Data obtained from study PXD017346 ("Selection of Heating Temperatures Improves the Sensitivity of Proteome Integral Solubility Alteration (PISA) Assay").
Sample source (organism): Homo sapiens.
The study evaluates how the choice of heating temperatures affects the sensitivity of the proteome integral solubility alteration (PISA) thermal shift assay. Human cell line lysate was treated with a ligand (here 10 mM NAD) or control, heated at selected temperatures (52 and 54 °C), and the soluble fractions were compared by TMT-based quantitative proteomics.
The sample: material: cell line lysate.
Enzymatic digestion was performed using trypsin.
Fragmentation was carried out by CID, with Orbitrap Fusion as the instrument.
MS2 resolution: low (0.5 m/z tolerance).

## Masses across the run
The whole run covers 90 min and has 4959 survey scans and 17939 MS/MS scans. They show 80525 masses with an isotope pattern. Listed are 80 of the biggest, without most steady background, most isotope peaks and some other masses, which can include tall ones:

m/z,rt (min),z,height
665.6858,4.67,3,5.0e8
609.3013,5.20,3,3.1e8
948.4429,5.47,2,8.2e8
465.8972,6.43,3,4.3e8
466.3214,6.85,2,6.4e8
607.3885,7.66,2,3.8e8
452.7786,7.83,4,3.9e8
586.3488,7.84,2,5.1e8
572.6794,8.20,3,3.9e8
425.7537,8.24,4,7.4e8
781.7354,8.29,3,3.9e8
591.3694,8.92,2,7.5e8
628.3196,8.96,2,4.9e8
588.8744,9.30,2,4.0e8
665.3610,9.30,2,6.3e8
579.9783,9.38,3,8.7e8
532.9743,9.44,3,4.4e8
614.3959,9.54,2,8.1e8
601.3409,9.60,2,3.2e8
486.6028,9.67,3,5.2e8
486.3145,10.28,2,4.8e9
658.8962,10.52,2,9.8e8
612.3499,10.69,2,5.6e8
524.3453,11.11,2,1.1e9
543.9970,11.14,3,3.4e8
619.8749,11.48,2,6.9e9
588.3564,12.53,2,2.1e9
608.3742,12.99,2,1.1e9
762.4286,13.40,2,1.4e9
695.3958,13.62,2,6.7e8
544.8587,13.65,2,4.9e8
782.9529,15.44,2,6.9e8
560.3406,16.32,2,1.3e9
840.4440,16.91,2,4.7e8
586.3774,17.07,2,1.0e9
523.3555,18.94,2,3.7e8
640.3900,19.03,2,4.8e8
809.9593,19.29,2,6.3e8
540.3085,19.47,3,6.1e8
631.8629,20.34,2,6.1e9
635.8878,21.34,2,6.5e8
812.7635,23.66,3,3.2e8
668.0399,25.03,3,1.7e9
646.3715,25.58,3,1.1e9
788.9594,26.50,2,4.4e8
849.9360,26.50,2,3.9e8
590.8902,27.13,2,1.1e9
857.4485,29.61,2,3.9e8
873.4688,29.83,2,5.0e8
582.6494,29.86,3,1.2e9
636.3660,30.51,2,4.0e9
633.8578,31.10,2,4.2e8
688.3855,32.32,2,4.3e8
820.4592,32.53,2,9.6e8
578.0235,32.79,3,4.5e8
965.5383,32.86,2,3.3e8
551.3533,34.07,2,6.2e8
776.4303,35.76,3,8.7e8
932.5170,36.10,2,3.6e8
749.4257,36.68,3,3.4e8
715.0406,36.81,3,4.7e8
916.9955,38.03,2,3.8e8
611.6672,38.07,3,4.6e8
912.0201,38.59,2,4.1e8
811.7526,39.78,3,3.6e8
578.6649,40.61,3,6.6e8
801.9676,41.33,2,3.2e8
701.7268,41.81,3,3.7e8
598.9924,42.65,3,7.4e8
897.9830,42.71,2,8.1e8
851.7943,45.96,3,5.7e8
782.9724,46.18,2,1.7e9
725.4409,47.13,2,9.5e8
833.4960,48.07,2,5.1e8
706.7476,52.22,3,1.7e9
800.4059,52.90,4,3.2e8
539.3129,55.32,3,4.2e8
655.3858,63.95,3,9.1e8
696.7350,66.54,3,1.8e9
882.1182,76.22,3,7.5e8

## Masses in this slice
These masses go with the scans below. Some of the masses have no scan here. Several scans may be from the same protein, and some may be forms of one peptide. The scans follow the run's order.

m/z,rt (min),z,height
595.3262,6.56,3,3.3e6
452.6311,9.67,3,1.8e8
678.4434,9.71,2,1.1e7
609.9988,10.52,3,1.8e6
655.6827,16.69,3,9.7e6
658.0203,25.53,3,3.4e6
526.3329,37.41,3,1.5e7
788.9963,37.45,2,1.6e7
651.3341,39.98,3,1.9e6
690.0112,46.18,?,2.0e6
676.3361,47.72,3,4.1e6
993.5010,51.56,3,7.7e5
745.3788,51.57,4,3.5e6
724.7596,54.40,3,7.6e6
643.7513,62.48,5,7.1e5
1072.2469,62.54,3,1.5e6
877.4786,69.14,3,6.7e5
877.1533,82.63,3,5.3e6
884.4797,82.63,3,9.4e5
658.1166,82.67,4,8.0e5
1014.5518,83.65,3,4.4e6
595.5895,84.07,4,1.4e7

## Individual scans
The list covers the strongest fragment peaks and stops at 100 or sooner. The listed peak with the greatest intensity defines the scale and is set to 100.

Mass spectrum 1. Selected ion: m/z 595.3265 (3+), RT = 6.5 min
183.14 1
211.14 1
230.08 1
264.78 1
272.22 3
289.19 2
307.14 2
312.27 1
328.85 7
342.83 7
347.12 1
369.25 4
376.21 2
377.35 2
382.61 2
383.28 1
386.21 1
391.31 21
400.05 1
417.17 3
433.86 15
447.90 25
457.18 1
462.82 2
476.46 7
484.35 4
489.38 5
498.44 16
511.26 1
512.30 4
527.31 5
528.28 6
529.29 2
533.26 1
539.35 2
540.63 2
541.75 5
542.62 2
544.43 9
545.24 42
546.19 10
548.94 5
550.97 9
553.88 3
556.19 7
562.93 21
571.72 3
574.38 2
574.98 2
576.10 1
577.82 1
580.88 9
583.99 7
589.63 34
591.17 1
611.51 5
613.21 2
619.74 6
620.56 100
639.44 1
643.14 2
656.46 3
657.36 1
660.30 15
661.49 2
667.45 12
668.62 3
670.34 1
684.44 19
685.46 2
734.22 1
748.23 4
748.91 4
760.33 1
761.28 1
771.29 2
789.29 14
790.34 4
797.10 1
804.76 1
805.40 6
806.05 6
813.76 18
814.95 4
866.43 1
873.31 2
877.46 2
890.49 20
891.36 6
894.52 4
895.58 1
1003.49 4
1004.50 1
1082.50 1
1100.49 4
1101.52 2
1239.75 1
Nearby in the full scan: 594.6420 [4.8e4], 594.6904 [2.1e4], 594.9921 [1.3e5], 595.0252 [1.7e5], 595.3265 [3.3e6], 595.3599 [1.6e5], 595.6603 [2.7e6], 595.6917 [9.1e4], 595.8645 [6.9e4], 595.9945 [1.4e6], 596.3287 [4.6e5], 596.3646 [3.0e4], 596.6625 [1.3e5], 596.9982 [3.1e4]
Assignment: (+229.16)-RGLGAPLTEDQQNR
Assignment confidence: confident, 99%
From: TRIO and F-actin-binding protein (TRIOBP, Q9H2D6)
Annotated peaks:
417.17 y3
545.24 y4
660.30 y5
789.29 y6
890.49 y7
1003.49 y8
1100.49 y9
550.97 y9++
307.14 b4++
684.44 b5
342.83 b5++
391.31 b6++
894.52 b7
447.90 b7++
498.44 b8++
562.93 b9++
620.56 b10++
805.40 b13++
527.31 y4-H2O
771.29 y6-H2O
873.31 y7-NH3
541.75 y9-H2O++
539.35 b3-NH3
667.45 b5-NH3
656.46 a5
589.63 prec-H2O+++
546.19 y4 isotope
661.49 y5 isotope
668.62 b5-NH3 isotope
685.46 b5 isotope
790.34 y6 isotope
891.36 y7 isotope
895.58 b7 isotope
1004.50 y8 isotope
1101.52 y9 isotope

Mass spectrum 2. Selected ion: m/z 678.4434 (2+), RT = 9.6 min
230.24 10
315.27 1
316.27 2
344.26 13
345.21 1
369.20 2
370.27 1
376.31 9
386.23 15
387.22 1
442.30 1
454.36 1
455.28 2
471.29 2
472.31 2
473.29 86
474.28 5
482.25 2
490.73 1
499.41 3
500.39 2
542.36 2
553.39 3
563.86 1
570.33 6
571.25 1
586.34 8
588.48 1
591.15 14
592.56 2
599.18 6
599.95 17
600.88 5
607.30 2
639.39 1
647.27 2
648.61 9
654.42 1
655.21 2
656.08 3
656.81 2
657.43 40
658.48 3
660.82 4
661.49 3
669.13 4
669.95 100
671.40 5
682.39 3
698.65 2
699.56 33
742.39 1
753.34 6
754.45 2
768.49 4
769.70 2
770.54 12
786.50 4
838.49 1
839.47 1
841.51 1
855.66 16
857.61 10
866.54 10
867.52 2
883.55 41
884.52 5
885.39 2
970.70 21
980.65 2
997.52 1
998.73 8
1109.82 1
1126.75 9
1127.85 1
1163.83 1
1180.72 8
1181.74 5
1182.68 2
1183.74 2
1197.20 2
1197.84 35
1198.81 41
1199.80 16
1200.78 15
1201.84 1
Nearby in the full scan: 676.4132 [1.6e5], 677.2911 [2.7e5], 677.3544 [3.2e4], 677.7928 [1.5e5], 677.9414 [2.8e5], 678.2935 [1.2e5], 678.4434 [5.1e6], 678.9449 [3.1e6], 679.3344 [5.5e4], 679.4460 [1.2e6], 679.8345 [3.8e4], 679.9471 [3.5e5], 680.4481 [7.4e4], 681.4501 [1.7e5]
Assignment: (+229.16)-RLAEALPK(+229.16)
Assignment confidence: confident, 99%
From: Transcription factor BTF3 (BTF3, P20290)
Annotated peaks:
376.31 y1
473.29 y2
586.34 y3
657.43 y4
786.50 y5
857.61 y6
970.70 y7
386.23 b1
499.41 b2
570.33 b3
699.56 b4
770.54 b5
883.55 b6
980.65 b7
768.49 y5-H2O
553.39 b3-NH3
682.39 b4-NH3
753.34 b5-NH3
866.54 b6-NH3
542.36 a3
671.40 a4
855.66 a6
387.22 b1 isotope
474.28 y2 isotope
571.25 b3 isotope
658.48 y4 isotope
754.45 b5-NH3 isotope
867.52 b6-NH3 isotope
884.52 b6 isotope

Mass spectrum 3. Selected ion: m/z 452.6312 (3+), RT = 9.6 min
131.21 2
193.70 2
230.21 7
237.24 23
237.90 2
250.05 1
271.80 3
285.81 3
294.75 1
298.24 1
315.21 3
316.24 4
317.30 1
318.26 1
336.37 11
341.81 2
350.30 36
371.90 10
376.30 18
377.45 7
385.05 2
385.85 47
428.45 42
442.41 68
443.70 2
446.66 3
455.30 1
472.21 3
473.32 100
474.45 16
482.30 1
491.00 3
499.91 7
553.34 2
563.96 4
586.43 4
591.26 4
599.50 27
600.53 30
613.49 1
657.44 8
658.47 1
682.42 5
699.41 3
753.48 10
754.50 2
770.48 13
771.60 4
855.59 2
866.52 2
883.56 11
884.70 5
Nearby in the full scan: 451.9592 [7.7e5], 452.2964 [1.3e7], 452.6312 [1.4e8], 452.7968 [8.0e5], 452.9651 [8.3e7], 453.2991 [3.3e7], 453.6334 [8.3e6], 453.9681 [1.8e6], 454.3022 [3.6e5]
The same neutral mass as scan 2, at another charge and at about the same time. Recurring here: scan 2's b4, b5, b6, y1, y2, y3 and y4.
Assignment: (+229.16)-RLAEALPK(+229.16)
Assignment confidence: confident, 99%
From: Transcription factor BTF3 (BTF3, P20290)
Annotated peaks:
376.30 y1
473.32 y2
237.24 y2++
586.43 y3
657.44 y4
193.70 b1++
285.81 b3++
699.41 b4
350.30 b4++
770.48 b5
385.85 b5++
883.56 b6
442.41 b6++
491.00 b7++
682.42 b4-NH3
753.48 b5-NH3
866.52 b6-NH3
446.66 prec-H2O+++
474.45 y2 isotope
658.47 y4 isotope
754.50 b5-NH3 isotope
771.60 b5 isotope
884.70 b6 isotope

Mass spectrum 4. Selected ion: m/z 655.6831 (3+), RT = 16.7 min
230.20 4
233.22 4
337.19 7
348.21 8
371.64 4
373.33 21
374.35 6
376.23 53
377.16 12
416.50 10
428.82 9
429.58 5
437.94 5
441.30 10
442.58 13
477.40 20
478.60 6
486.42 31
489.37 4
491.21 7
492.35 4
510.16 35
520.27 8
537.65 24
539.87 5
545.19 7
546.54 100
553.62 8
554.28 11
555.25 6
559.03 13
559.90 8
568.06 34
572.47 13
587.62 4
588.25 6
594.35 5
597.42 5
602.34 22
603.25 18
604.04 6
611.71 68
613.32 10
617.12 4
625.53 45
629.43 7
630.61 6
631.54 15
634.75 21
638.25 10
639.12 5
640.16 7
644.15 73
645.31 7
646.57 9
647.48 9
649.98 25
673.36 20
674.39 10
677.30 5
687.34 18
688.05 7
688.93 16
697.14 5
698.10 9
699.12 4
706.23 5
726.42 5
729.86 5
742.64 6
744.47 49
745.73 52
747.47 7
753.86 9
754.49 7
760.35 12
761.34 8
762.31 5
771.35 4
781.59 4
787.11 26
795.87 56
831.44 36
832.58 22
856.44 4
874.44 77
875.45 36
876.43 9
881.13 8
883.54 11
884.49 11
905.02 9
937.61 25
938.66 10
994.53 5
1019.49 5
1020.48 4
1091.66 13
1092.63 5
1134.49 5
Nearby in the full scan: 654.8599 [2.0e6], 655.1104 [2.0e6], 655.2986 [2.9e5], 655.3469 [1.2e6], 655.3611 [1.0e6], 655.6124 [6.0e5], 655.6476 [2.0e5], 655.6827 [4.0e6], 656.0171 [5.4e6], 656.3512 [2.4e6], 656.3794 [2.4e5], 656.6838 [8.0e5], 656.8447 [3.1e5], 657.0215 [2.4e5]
Assignment: unidentified

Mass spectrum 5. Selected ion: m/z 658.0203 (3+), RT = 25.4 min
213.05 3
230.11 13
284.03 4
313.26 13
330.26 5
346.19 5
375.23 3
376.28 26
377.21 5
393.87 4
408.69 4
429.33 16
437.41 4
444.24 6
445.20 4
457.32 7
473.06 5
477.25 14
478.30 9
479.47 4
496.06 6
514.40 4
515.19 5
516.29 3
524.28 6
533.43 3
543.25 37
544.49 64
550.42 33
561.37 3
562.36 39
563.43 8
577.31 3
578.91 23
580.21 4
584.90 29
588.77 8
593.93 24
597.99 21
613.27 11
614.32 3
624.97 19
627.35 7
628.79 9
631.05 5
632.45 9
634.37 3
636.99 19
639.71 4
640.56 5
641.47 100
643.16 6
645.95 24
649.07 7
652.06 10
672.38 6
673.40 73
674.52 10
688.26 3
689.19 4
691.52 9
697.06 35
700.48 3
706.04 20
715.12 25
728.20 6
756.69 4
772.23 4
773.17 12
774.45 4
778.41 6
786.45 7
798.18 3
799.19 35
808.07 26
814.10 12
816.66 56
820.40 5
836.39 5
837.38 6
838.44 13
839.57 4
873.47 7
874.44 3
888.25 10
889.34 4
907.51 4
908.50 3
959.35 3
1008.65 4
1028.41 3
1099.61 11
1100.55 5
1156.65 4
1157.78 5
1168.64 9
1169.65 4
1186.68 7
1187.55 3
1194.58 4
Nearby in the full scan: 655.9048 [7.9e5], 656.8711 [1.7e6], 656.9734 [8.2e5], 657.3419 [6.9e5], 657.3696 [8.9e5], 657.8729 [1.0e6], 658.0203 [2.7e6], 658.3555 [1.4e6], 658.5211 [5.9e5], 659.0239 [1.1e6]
Assignment: none found

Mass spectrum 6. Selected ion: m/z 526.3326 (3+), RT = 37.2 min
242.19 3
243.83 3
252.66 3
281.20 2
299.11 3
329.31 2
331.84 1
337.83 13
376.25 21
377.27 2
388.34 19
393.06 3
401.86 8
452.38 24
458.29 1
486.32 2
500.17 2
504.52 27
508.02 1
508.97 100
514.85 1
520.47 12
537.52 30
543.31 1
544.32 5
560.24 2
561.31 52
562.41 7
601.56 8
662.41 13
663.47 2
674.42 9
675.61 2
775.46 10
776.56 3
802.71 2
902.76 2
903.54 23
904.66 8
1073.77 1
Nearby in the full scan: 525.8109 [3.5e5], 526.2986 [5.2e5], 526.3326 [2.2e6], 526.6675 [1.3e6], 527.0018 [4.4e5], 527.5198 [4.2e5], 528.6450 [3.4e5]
Assignment: (+229.16)-VLGYIQLGQK(+229.16)
Assignment confidence: confident, 99%
From: Aldehyde dehydrogenase X, mitochondrial (ALDH1B1, P30837)
Annotated peaks:
376.25 y1
252.66 y2++
561.31 y3
281.20 y3++
674.42 y4
337.83 y4++
401.86 y5++
662.41 b4
775.46 b5
388.34 b5++
903.54 b6
452.38 b6++
508.97 b7++
537.52 b8++
601.56 b9++
544.32 y3-NH3
520.47 prec-H2O+++
377.27 y1 isotope
562.41 y3 isotope
663.47 b4 isotope
675.61 y4 isotope
776.56 b5 isotope
904.66 b6 isotope

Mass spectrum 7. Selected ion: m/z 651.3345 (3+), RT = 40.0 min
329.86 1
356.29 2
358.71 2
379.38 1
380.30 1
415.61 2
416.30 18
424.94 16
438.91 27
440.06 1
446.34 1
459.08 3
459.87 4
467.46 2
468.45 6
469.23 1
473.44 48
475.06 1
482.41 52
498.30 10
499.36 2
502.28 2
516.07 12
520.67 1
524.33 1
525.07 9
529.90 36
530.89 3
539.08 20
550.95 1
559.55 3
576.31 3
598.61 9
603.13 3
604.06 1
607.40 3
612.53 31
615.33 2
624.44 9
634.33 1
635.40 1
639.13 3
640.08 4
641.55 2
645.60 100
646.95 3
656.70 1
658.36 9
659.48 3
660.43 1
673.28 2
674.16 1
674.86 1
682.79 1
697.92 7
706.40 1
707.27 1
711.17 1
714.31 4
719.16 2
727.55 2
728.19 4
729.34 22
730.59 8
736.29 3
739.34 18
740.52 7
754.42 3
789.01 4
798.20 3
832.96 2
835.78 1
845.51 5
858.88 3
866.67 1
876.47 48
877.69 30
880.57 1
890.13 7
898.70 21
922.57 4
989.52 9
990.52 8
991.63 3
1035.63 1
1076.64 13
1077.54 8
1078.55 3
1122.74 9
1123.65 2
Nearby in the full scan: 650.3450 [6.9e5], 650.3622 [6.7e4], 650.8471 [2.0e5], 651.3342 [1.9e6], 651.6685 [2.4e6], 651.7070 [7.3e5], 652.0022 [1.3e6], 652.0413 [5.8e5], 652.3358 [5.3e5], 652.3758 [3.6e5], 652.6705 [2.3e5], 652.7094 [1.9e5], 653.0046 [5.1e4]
Assignment: (+229.16)-C(+57.02)WYHSIFAC(+57.02)PILR
Assignment confidence: confident, 99%
From: E3 ubiquitin-protein transferase RMND5A (RMND5A, Q9H871)
Annotated peaks:
498.30 y4
658.36 y5
729.34 y6
876.47 y7
989.52 y8
607.40 y10++
576.31 b2
739.34 b3
482.41 b5++
612.53 b7++
832.96 b11++
438.91 y7++ or b4++
529.90 b6-H2O++ or y9-H2O++
539.08 y9++ or b6++
1076.64 y9 or b6
645.60 prec-H2O+++
499.36 y4 isotope
659.48 y5 isotope
740.52 b3 isotope

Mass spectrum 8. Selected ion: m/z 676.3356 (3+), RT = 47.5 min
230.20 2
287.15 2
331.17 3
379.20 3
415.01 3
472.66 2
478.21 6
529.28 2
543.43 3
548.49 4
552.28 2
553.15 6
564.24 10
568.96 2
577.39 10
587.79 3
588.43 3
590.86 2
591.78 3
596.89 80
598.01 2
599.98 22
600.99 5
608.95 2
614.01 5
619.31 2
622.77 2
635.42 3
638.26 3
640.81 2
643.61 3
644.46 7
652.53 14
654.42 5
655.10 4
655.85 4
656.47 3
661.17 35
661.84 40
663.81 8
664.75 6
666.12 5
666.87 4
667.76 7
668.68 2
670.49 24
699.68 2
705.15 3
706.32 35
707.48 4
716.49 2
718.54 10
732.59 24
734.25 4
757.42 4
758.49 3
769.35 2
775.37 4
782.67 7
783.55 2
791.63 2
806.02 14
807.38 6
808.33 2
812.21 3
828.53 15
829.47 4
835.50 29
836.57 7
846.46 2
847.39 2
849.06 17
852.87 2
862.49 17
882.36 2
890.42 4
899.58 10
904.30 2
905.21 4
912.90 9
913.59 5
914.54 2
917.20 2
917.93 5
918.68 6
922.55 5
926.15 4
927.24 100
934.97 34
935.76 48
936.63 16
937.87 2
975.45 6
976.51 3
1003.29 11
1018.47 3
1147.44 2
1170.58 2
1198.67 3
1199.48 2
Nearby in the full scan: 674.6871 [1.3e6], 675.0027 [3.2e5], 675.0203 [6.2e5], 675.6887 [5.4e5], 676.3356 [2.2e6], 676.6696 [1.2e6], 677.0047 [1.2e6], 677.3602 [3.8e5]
Assignment: (+229.16)-TFVEESIYNEFLER and a sodium ion in place of a proton (+21.982 Da), position not fixed by the fragments
Assignment confidence: fairly confident, 90%
From: Aldehyde dehydrogenase X, mitochondrial (ALDH1B1, P30837)
Annotated peaks:
564.24 y4
596.89 y9++
661.17 y10++
775.37 y12++
849.06 y13++
331.17 b1
478.21 b2
577.39 b3
706.32 b4
835.50 b5
922.55 b6
1198.67 b8
599.98 b8++
732.59 b10++
806.02 b11++
862.49 b12++
927.24 b13++
652.53 y10-H2O++
670.49 prec-H2O+++
707.48 b4 isotope
836.57 b5 isotope
1199.48 b8 isotope

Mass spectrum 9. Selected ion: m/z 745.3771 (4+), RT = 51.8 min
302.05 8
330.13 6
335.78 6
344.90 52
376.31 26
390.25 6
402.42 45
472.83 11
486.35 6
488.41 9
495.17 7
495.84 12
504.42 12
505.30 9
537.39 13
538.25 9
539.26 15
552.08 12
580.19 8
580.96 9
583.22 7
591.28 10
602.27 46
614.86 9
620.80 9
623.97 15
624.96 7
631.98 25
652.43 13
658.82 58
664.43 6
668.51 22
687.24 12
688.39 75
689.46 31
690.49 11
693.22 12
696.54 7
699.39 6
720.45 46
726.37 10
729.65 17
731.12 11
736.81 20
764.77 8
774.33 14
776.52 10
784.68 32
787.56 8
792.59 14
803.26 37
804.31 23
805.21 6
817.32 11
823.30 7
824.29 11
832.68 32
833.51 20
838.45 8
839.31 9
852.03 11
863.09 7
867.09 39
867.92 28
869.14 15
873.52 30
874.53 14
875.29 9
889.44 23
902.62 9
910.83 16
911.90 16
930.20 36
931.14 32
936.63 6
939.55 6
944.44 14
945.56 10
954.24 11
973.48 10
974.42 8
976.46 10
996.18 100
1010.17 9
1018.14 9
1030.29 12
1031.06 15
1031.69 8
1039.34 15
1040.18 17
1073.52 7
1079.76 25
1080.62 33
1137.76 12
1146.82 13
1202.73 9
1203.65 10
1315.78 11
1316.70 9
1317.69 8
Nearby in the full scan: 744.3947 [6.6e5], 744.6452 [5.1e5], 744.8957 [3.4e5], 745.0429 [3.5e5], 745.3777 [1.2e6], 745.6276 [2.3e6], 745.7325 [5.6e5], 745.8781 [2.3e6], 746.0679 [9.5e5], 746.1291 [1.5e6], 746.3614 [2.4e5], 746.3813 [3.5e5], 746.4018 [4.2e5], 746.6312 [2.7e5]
Assignment: (+229.16)-QGMLDVAEELC(+57.02)QESGLSVDPSQK(+229.16)
Assignment confidence: confident, 99%
From: E3 ubiquitin-protein transferase RMND5A (RMND5A, Q9H871)
Annotated peaks:
376.31 y1
504.42 y2
591.28 y3
688.39 y4
344.90 y4++
803.26 y5
402.42 y5++
902.62 y6
623.97 y10++
832.68 y13++
889.44 y14++
1018.14 y16++
774.33 b5
873.52 b6
944.44 b7
1073.52 b8
1202.73 b9
1315.78 b10
867.09 b13++
1039.34 b17++
486.35 y2-H2O
930.20 b15-H2O++
1079.76 b18-H2O++
689.46 y4 isotope
804.31 y5 isotope
874.53 b6 isotope
945.56 b7 isotope
1316.70 b10 isotope

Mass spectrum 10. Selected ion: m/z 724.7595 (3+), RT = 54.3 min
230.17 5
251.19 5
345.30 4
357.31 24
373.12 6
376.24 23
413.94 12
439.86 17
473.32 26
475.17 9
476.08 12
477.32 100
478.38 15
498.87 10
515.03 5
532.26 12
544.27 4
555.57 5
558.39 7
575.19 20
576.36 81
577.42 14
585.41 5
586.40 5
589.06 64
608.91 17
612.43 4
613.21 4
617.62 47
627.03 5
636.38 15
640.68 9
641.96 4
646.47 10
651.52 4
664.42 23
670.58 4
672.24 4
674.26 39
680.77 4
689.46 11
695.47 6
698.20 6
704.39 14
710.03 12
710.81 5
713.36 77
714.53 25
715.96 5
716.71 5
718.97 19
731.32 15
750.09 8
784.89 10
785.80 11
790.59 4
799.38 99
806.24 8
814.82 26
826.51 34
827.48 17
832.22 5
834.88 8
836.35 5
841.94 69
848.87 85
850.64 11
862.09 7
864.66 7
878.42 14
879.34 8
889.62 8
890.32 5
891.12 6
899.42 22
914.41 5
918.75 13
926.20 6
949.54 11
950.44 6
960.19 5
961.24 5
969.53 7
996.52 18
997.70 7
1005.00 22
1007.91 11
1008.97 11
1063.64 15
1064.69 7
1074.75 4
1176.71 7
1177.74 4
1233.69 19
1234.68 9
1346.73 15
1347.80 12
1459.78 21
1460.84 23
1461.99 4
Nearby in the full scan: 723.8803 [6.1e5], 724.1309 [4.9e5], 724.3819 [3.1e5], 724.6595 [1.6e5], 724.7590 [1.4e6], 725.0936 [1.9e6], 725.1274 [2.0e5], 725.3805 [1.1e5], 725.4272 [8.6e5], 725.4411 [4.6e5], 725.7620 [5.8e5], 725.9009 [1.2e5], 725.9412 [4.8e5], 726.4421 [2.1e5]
Assignment: (+229.16)-DMVVGFANLGILHVTK(+229.16)
Assignment confidence: confident, 99%
From: Nuclear factor NF-kappa-B p105 subunit (NFKB1, P19838)
Annotated peaks:
376.24 y1
477.32 y2
576.36 y3
713.36 y4
357.31 y4++
826.51 y5
413.94 y5++
996.52 y7
498.87 y7++
555.57 y8++
612.43 y9++
750.09 y12++
914.41 y15++
345.30 b1
476.08 b2
575.19 b3
731.32 b5
878.42 b6
439.86 b6++
949.54 b7
1063.64 b8
532.26 b8++
1176.71 b9
589.06 b9++
1233.69 b10
617.62 b10++
1346.73 b11
1459.78 b12
899.42 b15++
558.39 y3-H2O
695.47 y4-H2O
674.26 b4 or b11++
799.38 y13++ or b13++
848.87 y14++ or b14++
718.97 prec-H2O+++
478.38 y2 isotope
577.42 y3 isotope
714.53 y4 isotope
827.48 y5 isotope
879.34 b6 isotope
950.44 b7 isotope
997.70 y7 isotope
1064.69 b8 isotope
1177.74 b9 isotope
1234.68 b10 isotope
1347.80 b11 isotope
1460.84 b12 isotope

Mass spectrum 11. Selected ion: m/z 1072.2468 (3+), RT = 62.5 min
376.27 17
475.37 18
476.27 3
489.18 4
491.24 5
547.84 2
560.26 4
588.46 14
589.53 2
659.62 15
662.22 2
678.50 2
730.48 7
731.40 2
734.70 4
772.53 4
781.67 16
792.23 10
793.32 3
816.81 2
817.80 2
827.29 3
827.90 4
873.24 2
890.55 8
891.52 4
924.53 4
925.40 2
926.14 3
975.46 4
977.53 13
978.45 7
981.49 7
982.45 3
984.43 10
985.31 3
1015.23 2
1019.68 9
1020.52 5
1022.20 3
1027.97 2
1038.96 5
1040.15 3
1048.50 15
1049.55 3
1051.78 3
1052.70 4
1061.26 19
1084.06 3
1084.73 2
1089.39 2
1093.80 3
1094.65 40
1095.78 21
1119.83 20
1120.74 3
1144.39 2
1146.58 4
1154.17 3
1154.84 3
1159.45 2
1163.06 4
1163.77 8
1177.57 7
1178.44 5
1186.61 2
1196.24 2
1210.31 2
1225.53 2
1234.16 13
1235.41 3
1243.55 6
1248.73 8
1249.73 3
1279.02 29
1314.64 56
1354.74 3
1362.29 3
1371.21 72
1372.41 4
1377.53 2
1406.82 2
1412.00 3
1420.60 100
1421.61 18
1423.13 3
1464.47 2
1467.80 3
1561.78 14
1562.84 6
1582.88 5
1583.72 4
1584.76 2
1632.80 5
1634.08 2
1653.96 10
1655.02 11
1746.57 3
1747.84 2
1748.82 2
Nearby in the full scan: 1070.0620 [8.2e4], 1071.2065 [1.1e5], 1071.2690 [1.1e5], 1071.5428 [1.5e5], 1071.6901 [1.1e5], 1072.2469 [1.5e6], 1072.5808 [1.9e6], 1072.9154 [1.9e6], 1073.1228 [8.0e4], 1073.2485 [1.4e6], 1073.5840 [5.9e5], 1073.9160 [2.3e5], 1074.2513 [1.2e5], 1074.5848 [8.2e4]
Assignment: (+229.16)-HLLSLMGIPYLDAPSEAEASC(+57.02)AALVK(+229.16)
Assignment confidence: confident, 99%
From: Flap endonuclease 1 (FEN1, P39748)
Annotated peaks:
376.27 y1
475.37 y2
588.46 y3
659.62 y4
730.48 y5
890.55 y6
977.53 y7
1048.50 y8
1177.57 y9
1248.73 y10
1561.78 y13
781.67 y13++
1632.80 y14
1747.84 y15
1061.26 y18++
924.53 b6
981.49 b7
1094.65 b8
1354.74 b10
1467.80 b11
1582.88 b12
792.23 b12++
1653.96 b13
984.43 b16++
1019.68 b17++
1084.06 b18++
1119.83 b19++
1163.06 b20++
1279.02 b22++
1314.64 b23++
1420.60 b25++
1234.16 b21-H2O++
476.27 y2 isotope
731.40 y5 isotope
891.52 y6 isotope
925.40 b6 isotope
978.45 y7 isotope
982.45 b7 isotope
1049.55 y8 isotope
1095.78 b8 isotope
1178.44 y9 isotope
1249.73 y10 isotope
1562.84 y13 isotope
1583.72 b12 isotope
1655.02 b13 isotope
1748.82 y15 isotope

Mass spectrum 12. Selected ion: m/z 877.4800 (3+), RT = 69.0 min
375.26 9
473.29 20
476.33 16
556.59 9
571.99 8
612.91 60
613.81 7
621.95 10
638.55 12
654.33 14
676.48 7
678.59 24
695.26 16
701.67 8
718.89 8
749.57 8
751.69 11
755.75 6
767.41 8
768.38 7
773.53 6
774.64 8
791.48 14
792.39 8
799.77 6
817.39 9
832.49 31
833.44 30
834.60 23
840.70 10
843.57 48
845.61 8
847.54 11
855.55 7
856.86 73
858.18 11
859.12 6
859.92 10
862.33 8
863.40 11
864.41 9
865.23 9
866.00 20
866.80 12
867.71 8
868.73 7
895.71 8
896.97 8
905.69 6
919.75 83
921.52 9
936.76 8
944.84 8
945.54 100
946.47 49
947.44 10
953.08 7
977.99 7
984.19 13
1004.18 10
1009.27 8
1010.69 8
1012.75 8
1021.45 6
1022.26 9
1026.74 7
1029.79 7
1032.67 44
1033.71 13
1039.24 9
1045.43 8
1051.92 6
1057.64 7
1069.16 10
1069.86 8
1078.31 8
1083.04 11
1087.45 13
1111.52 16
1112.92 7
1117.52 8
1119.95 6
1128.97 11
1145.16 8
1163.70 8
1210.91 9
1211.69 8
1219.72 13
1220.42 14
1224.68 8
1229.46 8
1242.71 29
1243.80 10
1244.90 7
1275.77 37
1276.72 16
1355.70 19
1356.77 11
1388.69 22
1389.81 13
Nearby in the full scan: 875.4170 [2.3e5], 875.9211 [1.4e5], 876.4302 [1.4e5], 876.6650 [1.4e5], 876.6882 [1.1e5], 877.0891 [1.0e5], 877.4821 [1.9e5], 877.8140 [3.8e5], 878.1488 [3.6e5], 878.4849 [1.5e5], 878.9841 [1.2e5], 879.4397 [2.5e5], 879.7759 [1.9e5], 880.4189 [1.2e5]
Assignment: (+229.16)-QLTEMLPSILN(+0.98)QLGADSLTSLR
Assignment confidence: leaning, 65%
Other possibilities: (+229.16)-QLTEMLPSILNQ(+0.98)LGADSLTSLR (doubtful, 30%)
Positional isomers that this scan does not fully resolve.
From: Transcription factor BTF3 (BTF3, P20290)
Annotated peaks under the best match:
375.26 y3
476.33 y4
676.48 y6
791.48 y7
1032.67 y10
1275.77 y12
638.55 y12++
1388.69 y13
695.26 y13++
751.69 y14++
843.57 y16++
832.49 b5
945.54 b6
1242.71 b9
856.86 b13++
977.99 b16++
1078.31 b18++
773.53 y7-H2O
847.54 b13-H2O++
1012.75 b17-H2O++
1069.16 b18-H2O++
1219.72 b21-H2O++
792.39 y7 isotope
946.47 b6 isotope
1033.71 y10 isotope
1243.80 b9 isotope
1276.72 y12 isotope
1389.81 y13 isotope

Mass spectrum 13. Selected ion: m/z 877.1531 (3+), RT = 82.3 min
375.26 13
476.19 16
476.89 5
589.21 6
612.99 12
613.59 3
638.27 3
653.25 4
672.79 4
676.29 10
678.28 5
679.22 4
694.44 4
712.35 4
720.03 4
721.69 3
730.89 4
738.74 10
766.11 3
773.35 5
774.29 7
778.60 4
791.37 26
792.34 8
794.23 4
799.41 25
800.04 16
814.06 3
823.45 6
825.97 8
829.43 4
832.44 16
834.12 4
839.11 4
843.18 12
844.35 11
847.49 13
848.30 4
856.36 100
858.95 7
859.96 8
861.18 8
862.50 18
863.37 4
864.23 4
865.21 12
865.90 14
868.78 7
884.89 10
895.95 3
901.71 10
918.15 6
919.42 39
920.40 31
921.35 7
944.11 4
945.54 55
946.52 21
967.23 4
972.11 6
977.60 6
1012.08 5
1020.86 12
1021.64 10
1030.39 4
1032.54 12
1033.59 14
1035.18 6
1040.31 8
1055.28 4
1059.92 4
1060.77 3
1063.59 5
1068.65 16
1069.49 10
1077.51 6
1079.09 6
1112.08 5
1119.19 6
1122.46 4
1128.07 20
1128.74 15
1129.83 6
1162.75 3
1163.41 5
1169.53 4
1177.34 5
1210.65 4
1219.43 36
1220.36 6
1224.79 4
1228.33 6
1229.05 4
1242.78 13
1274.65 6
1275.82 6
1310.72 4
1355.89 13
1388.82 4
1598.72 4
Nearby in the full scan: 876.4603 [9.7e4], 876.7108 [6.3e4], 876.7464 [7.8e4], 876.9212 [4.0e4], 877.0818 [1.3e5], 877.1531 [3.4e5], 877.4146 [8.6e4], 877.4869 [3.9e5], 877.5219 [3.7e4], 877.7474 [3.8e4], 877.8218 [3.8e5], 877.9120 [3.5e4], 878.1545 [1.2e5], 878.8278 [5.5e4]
Assignment: (+229.16)-QLTEMLPSILNQLGADSLTSLR
Assignment confidence: confident, 99%
From: Transcription factor BTF3 (BTF3, P20290)
Annotated peaks:
375.26 y3
476.19 y4
676.29 y6
791.37 y7
862.50 y8
919.42 y9
1032.54 y10
1274.65 y12
694.44 y13++
843.18 y16++
832.44 b5
945.54 b6
1242.78 b9
1355.89 b10
799.41 b12++
856.36 b13++
884.89 b14++
977.60 b16++
1228.33 b21++
1224.79 b9-H2O
1068.65 b18-H2O++
1219.43 b21-H2O++
792.34 y7 isotope
863.37 y8 isotope
946.52 b6 isotope
1275.82 y12 isotope

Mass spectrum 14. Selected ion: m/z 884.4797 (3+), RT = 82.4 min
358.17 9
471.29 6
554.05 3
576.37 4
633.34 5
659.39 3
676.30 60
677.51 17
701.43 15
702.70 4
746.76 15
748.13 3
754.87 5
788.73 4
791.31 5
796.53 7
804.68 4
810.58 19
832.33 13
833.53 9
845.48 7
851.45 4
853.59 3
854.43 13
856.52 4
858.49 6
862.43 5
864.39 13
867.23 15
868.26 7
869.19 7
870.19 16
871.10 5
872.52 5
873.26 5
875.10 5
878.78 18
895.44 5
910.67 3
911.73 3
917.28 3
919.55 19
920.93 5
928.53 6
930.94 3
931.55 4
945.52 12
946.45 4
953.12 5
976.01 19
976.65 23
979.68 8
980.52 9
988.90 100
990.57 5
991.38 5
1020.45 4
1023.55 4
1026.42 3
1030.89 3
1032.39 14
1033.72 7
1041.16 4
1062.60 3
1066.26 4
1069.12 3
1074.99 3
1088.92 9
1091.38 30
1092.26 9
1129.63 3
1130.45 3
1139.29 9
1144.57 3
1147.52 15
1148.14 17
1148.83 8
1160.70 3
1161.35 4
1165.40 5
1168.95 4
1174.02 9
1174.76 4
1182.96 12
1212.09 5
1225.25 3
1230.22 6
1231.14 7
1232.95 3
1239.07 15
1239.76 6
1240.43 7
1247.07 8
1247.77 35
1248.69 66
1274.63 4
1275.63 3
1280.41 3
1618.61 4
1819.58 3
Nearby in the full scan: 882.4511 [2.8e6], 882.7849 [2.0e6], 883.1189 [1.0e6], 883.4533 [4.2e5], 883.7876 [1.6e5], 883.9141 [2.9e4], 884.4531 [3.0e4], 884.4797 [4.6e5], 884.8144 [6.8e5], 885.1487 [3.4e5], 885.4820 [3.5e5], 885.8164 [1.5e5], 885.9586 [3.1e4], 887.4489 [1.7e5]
Assignment: no confident match

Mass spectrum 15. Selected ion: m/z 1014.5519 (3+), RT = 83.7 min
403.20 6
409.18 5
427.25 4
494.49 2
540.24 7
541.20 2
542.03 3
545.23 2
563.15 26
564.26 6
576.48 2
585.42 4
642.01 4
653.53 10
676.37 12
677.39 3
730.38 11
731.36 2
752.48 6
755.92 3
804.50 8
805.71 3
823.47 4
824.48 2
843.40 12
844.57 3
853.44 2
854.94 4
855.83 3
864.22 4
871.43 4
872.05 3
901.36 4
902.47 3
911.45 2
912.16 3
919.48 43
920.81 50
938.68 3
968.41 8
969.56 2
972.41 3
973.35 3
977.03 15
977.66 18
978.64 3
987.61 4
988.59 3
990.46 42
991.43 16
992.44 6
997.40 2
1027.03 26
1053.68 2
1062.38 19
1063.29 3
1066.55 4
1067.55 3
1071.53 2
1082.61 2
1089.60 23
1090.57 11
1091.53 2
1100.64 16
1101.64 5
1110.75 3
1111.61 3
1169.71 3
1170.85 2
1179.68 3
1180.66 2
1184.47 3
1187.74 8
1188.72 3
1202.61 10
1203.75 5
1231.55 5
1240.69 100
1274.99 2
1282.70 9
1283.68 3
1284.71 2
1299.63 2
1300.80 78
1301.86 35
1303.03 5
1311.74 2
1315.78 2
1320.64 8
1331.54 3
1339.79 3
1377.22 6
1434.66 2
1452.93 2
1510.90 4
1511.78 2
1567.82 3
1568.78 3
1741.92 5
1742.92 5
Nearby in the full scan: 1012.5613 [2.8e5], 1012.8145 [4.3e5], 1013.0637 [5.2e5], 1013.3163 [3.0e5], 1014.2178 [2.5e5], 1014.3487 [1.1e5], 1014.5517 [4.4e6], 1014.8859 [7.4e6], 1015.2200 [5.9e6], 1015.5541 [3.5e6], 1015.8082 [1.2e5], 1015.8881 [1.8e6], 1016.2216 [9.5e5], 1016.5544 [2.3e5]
Assignment: (+229.16)-GEGTGVLGSLSLPLSELLVADQLC(+57.02)LDR
Assignment confidence: confident, 99%
From: Extended synaptotagmin-1 (ESYT1, Q9BSJ8)
Annotated peaks:
403.20 y3
563.15 y4
676.37 y5
804.50 y6
919.48 y7
990.46 y8
1089.60 y9
1202.61 y10
1315.78 y11
1741.92 y15
730.38 b6
843.40 b7
987.61 b9
1100.64 b10
1187.74 b11
1300.80 b12
1510.90 b14
755.92 b14++
920.81 b17++
977.03 b18++
1027.03 b19++
1062.38 b20++
1240.69 b23++
1082.61 b10-H2O
1169.71 b11-H2O
1282.70 b12-H2O
968.41 b18-H2O++
564.26 y4 isotope
677.39 y5 isotope
731.36 b6 isotope
844.57 b7 isotope
988.59 b9 isotope
991.43 y8 isotope
1090.57 y9 isotope
1101.64 b10 isotope
1170.85 b11-H2O isotope
1188.72 b11 isotope
1203.75 y10 isotope
1283.68 b12-H2O isotope
1301.86 b12 isotope
1511.78 b14 isotope
1742.92 y15 isotope

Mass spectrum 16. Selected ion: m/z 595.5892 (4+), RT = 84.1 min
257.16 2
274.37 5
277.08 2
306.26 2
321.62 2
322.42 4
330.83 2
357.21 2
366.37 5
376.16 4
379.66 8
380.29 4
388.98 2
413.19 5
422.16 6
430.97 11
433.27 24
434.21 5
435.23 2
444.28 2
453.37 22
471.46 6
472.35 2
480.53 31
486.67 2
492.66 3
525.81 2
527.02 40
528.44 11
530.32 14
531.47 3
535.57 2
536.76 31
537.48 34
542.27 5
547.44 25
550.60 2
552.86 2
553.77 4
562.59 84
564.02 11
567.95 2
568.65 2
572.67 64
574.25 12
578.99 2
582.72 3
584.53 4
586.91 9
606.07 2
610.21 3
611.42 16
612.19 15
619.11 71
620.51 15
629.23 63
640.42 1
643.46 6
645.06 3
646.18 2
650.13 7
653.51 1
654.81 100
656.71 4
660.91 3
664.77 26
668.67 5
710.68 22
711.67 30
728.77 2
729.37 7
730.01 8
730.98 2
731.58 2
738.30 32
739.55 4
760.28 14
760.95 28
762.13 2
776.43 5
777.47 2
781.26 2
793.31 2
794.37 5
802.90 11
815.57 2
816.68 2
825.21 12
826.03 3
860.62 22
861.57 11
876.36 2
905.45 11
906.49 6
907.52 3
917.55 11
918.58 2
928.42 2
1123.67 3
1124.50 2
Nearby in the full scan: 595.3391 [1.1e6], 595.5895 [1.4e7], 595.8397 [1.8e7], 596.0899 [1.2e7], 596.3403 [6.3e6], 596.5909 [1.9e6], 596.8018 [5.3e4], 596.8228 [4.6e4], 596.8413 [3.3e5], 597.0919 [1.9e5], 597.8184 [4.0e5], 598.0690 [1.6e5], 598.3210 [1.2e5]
Assignment: (+229.16)-GPGTSFEFALAIVEALNGK(+229.16)
Assignment confidence: confident, 99%
From: Parkinson disease protein 7 (PARK7, Q99497)
Annotated peaks:
376.16 y1
433.27 y2
547.44 y3
430.97 y6++
480.53 y7++
536.76 y8++
572.67 y9++
664.77 y11++
738.30 y12++
802.90 y13++
542.27 b4
776.43 b6
905.45 b7
453.37 b7++
527.02 b8++
1123.67 b9
562.59 b9++
619.11 b10++
654.81 b11++
760.28 b13++
825.21 b14++
530.32 y3-NH3
643.46 y4-NH3
611.42 b5-H2O
629.23 y10++ or b5
860.62 y6 or b15++
434.21 y2 isotope
531.47 y3-NH3 isotope
777.47 b6 isotope
906.49 b7 isotope
1124.50 b9 isotope

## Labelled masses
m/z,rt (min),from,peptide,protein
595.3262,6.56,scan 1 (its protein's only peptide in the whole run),(+229.16)-RGLGAPLTEDQQNR,TRIOBP (rests on one peptide)
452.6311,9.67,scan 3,(+229.16)-RLAEALPK(+229.16),BTF3
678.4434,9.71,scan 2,(+229.16)-RLAEALPK(+229.16),BTF3
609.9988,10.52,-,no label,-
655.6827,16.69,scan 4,no label,-
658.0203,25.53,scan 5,no label,-
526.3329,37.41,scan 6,(+229.16)-VLGYIQLGQK(+229.16),ALDH1B1
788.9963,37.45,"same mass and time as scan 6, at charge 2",(+229.16)-VLGYIQLGQK(+229.16),ALDH1B1
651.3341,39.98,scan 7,(+229.16)-C(+57.02)WYHSIFAC(+57.02)PILR,RMND5A
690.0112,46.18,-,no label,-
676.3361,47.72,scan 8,(+229.16)-TFVEESIYNEFLER with a sodium ion in place of a proton (+21.982 Da); the site is not settled,ALDH1B1
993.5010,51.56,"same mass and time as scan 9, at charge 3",(+229.16)-QGMLDVAEELC(+57.02)QESGLSVDPSQK(+229.16),RMND5A
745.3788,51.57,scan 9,(+229.16)-QGMLDVAEELC(+57.02)QESGLSVDPSQK(+229.16),RMND5A
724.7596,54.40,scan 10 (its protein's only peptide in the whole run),(+229.16)-DMVVGFANLGILHVTK(+229.16),NFKB1 (rests on one peptide)
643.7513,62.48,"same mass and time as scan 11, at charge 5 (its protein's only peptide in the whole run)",(+229.16)-HLLSLMGIPYLDAPSEAEASC(+57.02)AALVK(+229.16),FEN1 (rests on one peptide)
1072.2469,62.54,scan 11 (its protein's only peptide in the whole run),(+229.16)-HLLSLMGIPYLDAPSEAEASC(+57.02)AALVK(+229.16),FEN1 (rests on one peptide)
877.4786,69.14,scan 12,(+229.16)-QLTEMLPSILN(+0.98)QLGADSLTSLR (site uncertain),BTF3
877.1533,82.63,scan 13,(+229.16)-QLTEMLPSILNQLGADSLTSLR,BTF3
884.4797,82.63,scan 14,no label,-
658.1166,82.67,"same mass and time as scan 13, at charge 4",(+229.16)-QLTEMLPSILNQLGADSLTSLR,BTF3
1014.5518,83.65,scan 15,(+229.16)-GEGTGVLGSLSLPLSELLVADQLC(+57.02)LDR,ESYT1
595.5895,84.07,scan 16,(+229.16)-GPGTSFEFALAIVEALNGK(+229.16),PARK7

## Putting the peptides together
- Scans 2, 3, 12 and 13: 2 peptides of Transcription factor BTF3 (BTF3, P20290). These scans cover residues 142-171 of its 206 residues.
- Scans 6 and 8: 2 peptides of Aldehyde dehydrogenase X, mitochondrial (ALDH1B1, P30837). These scans cover residues 325-338 and 370-379 of its 517 residues.
- Scans 7 and 9: 2 peptides of E3 ubiquitin-protein transferase RMND5A (RMND5A, Q9H871). These scans cover residues 129-151 and 328-340 of its 391 residues.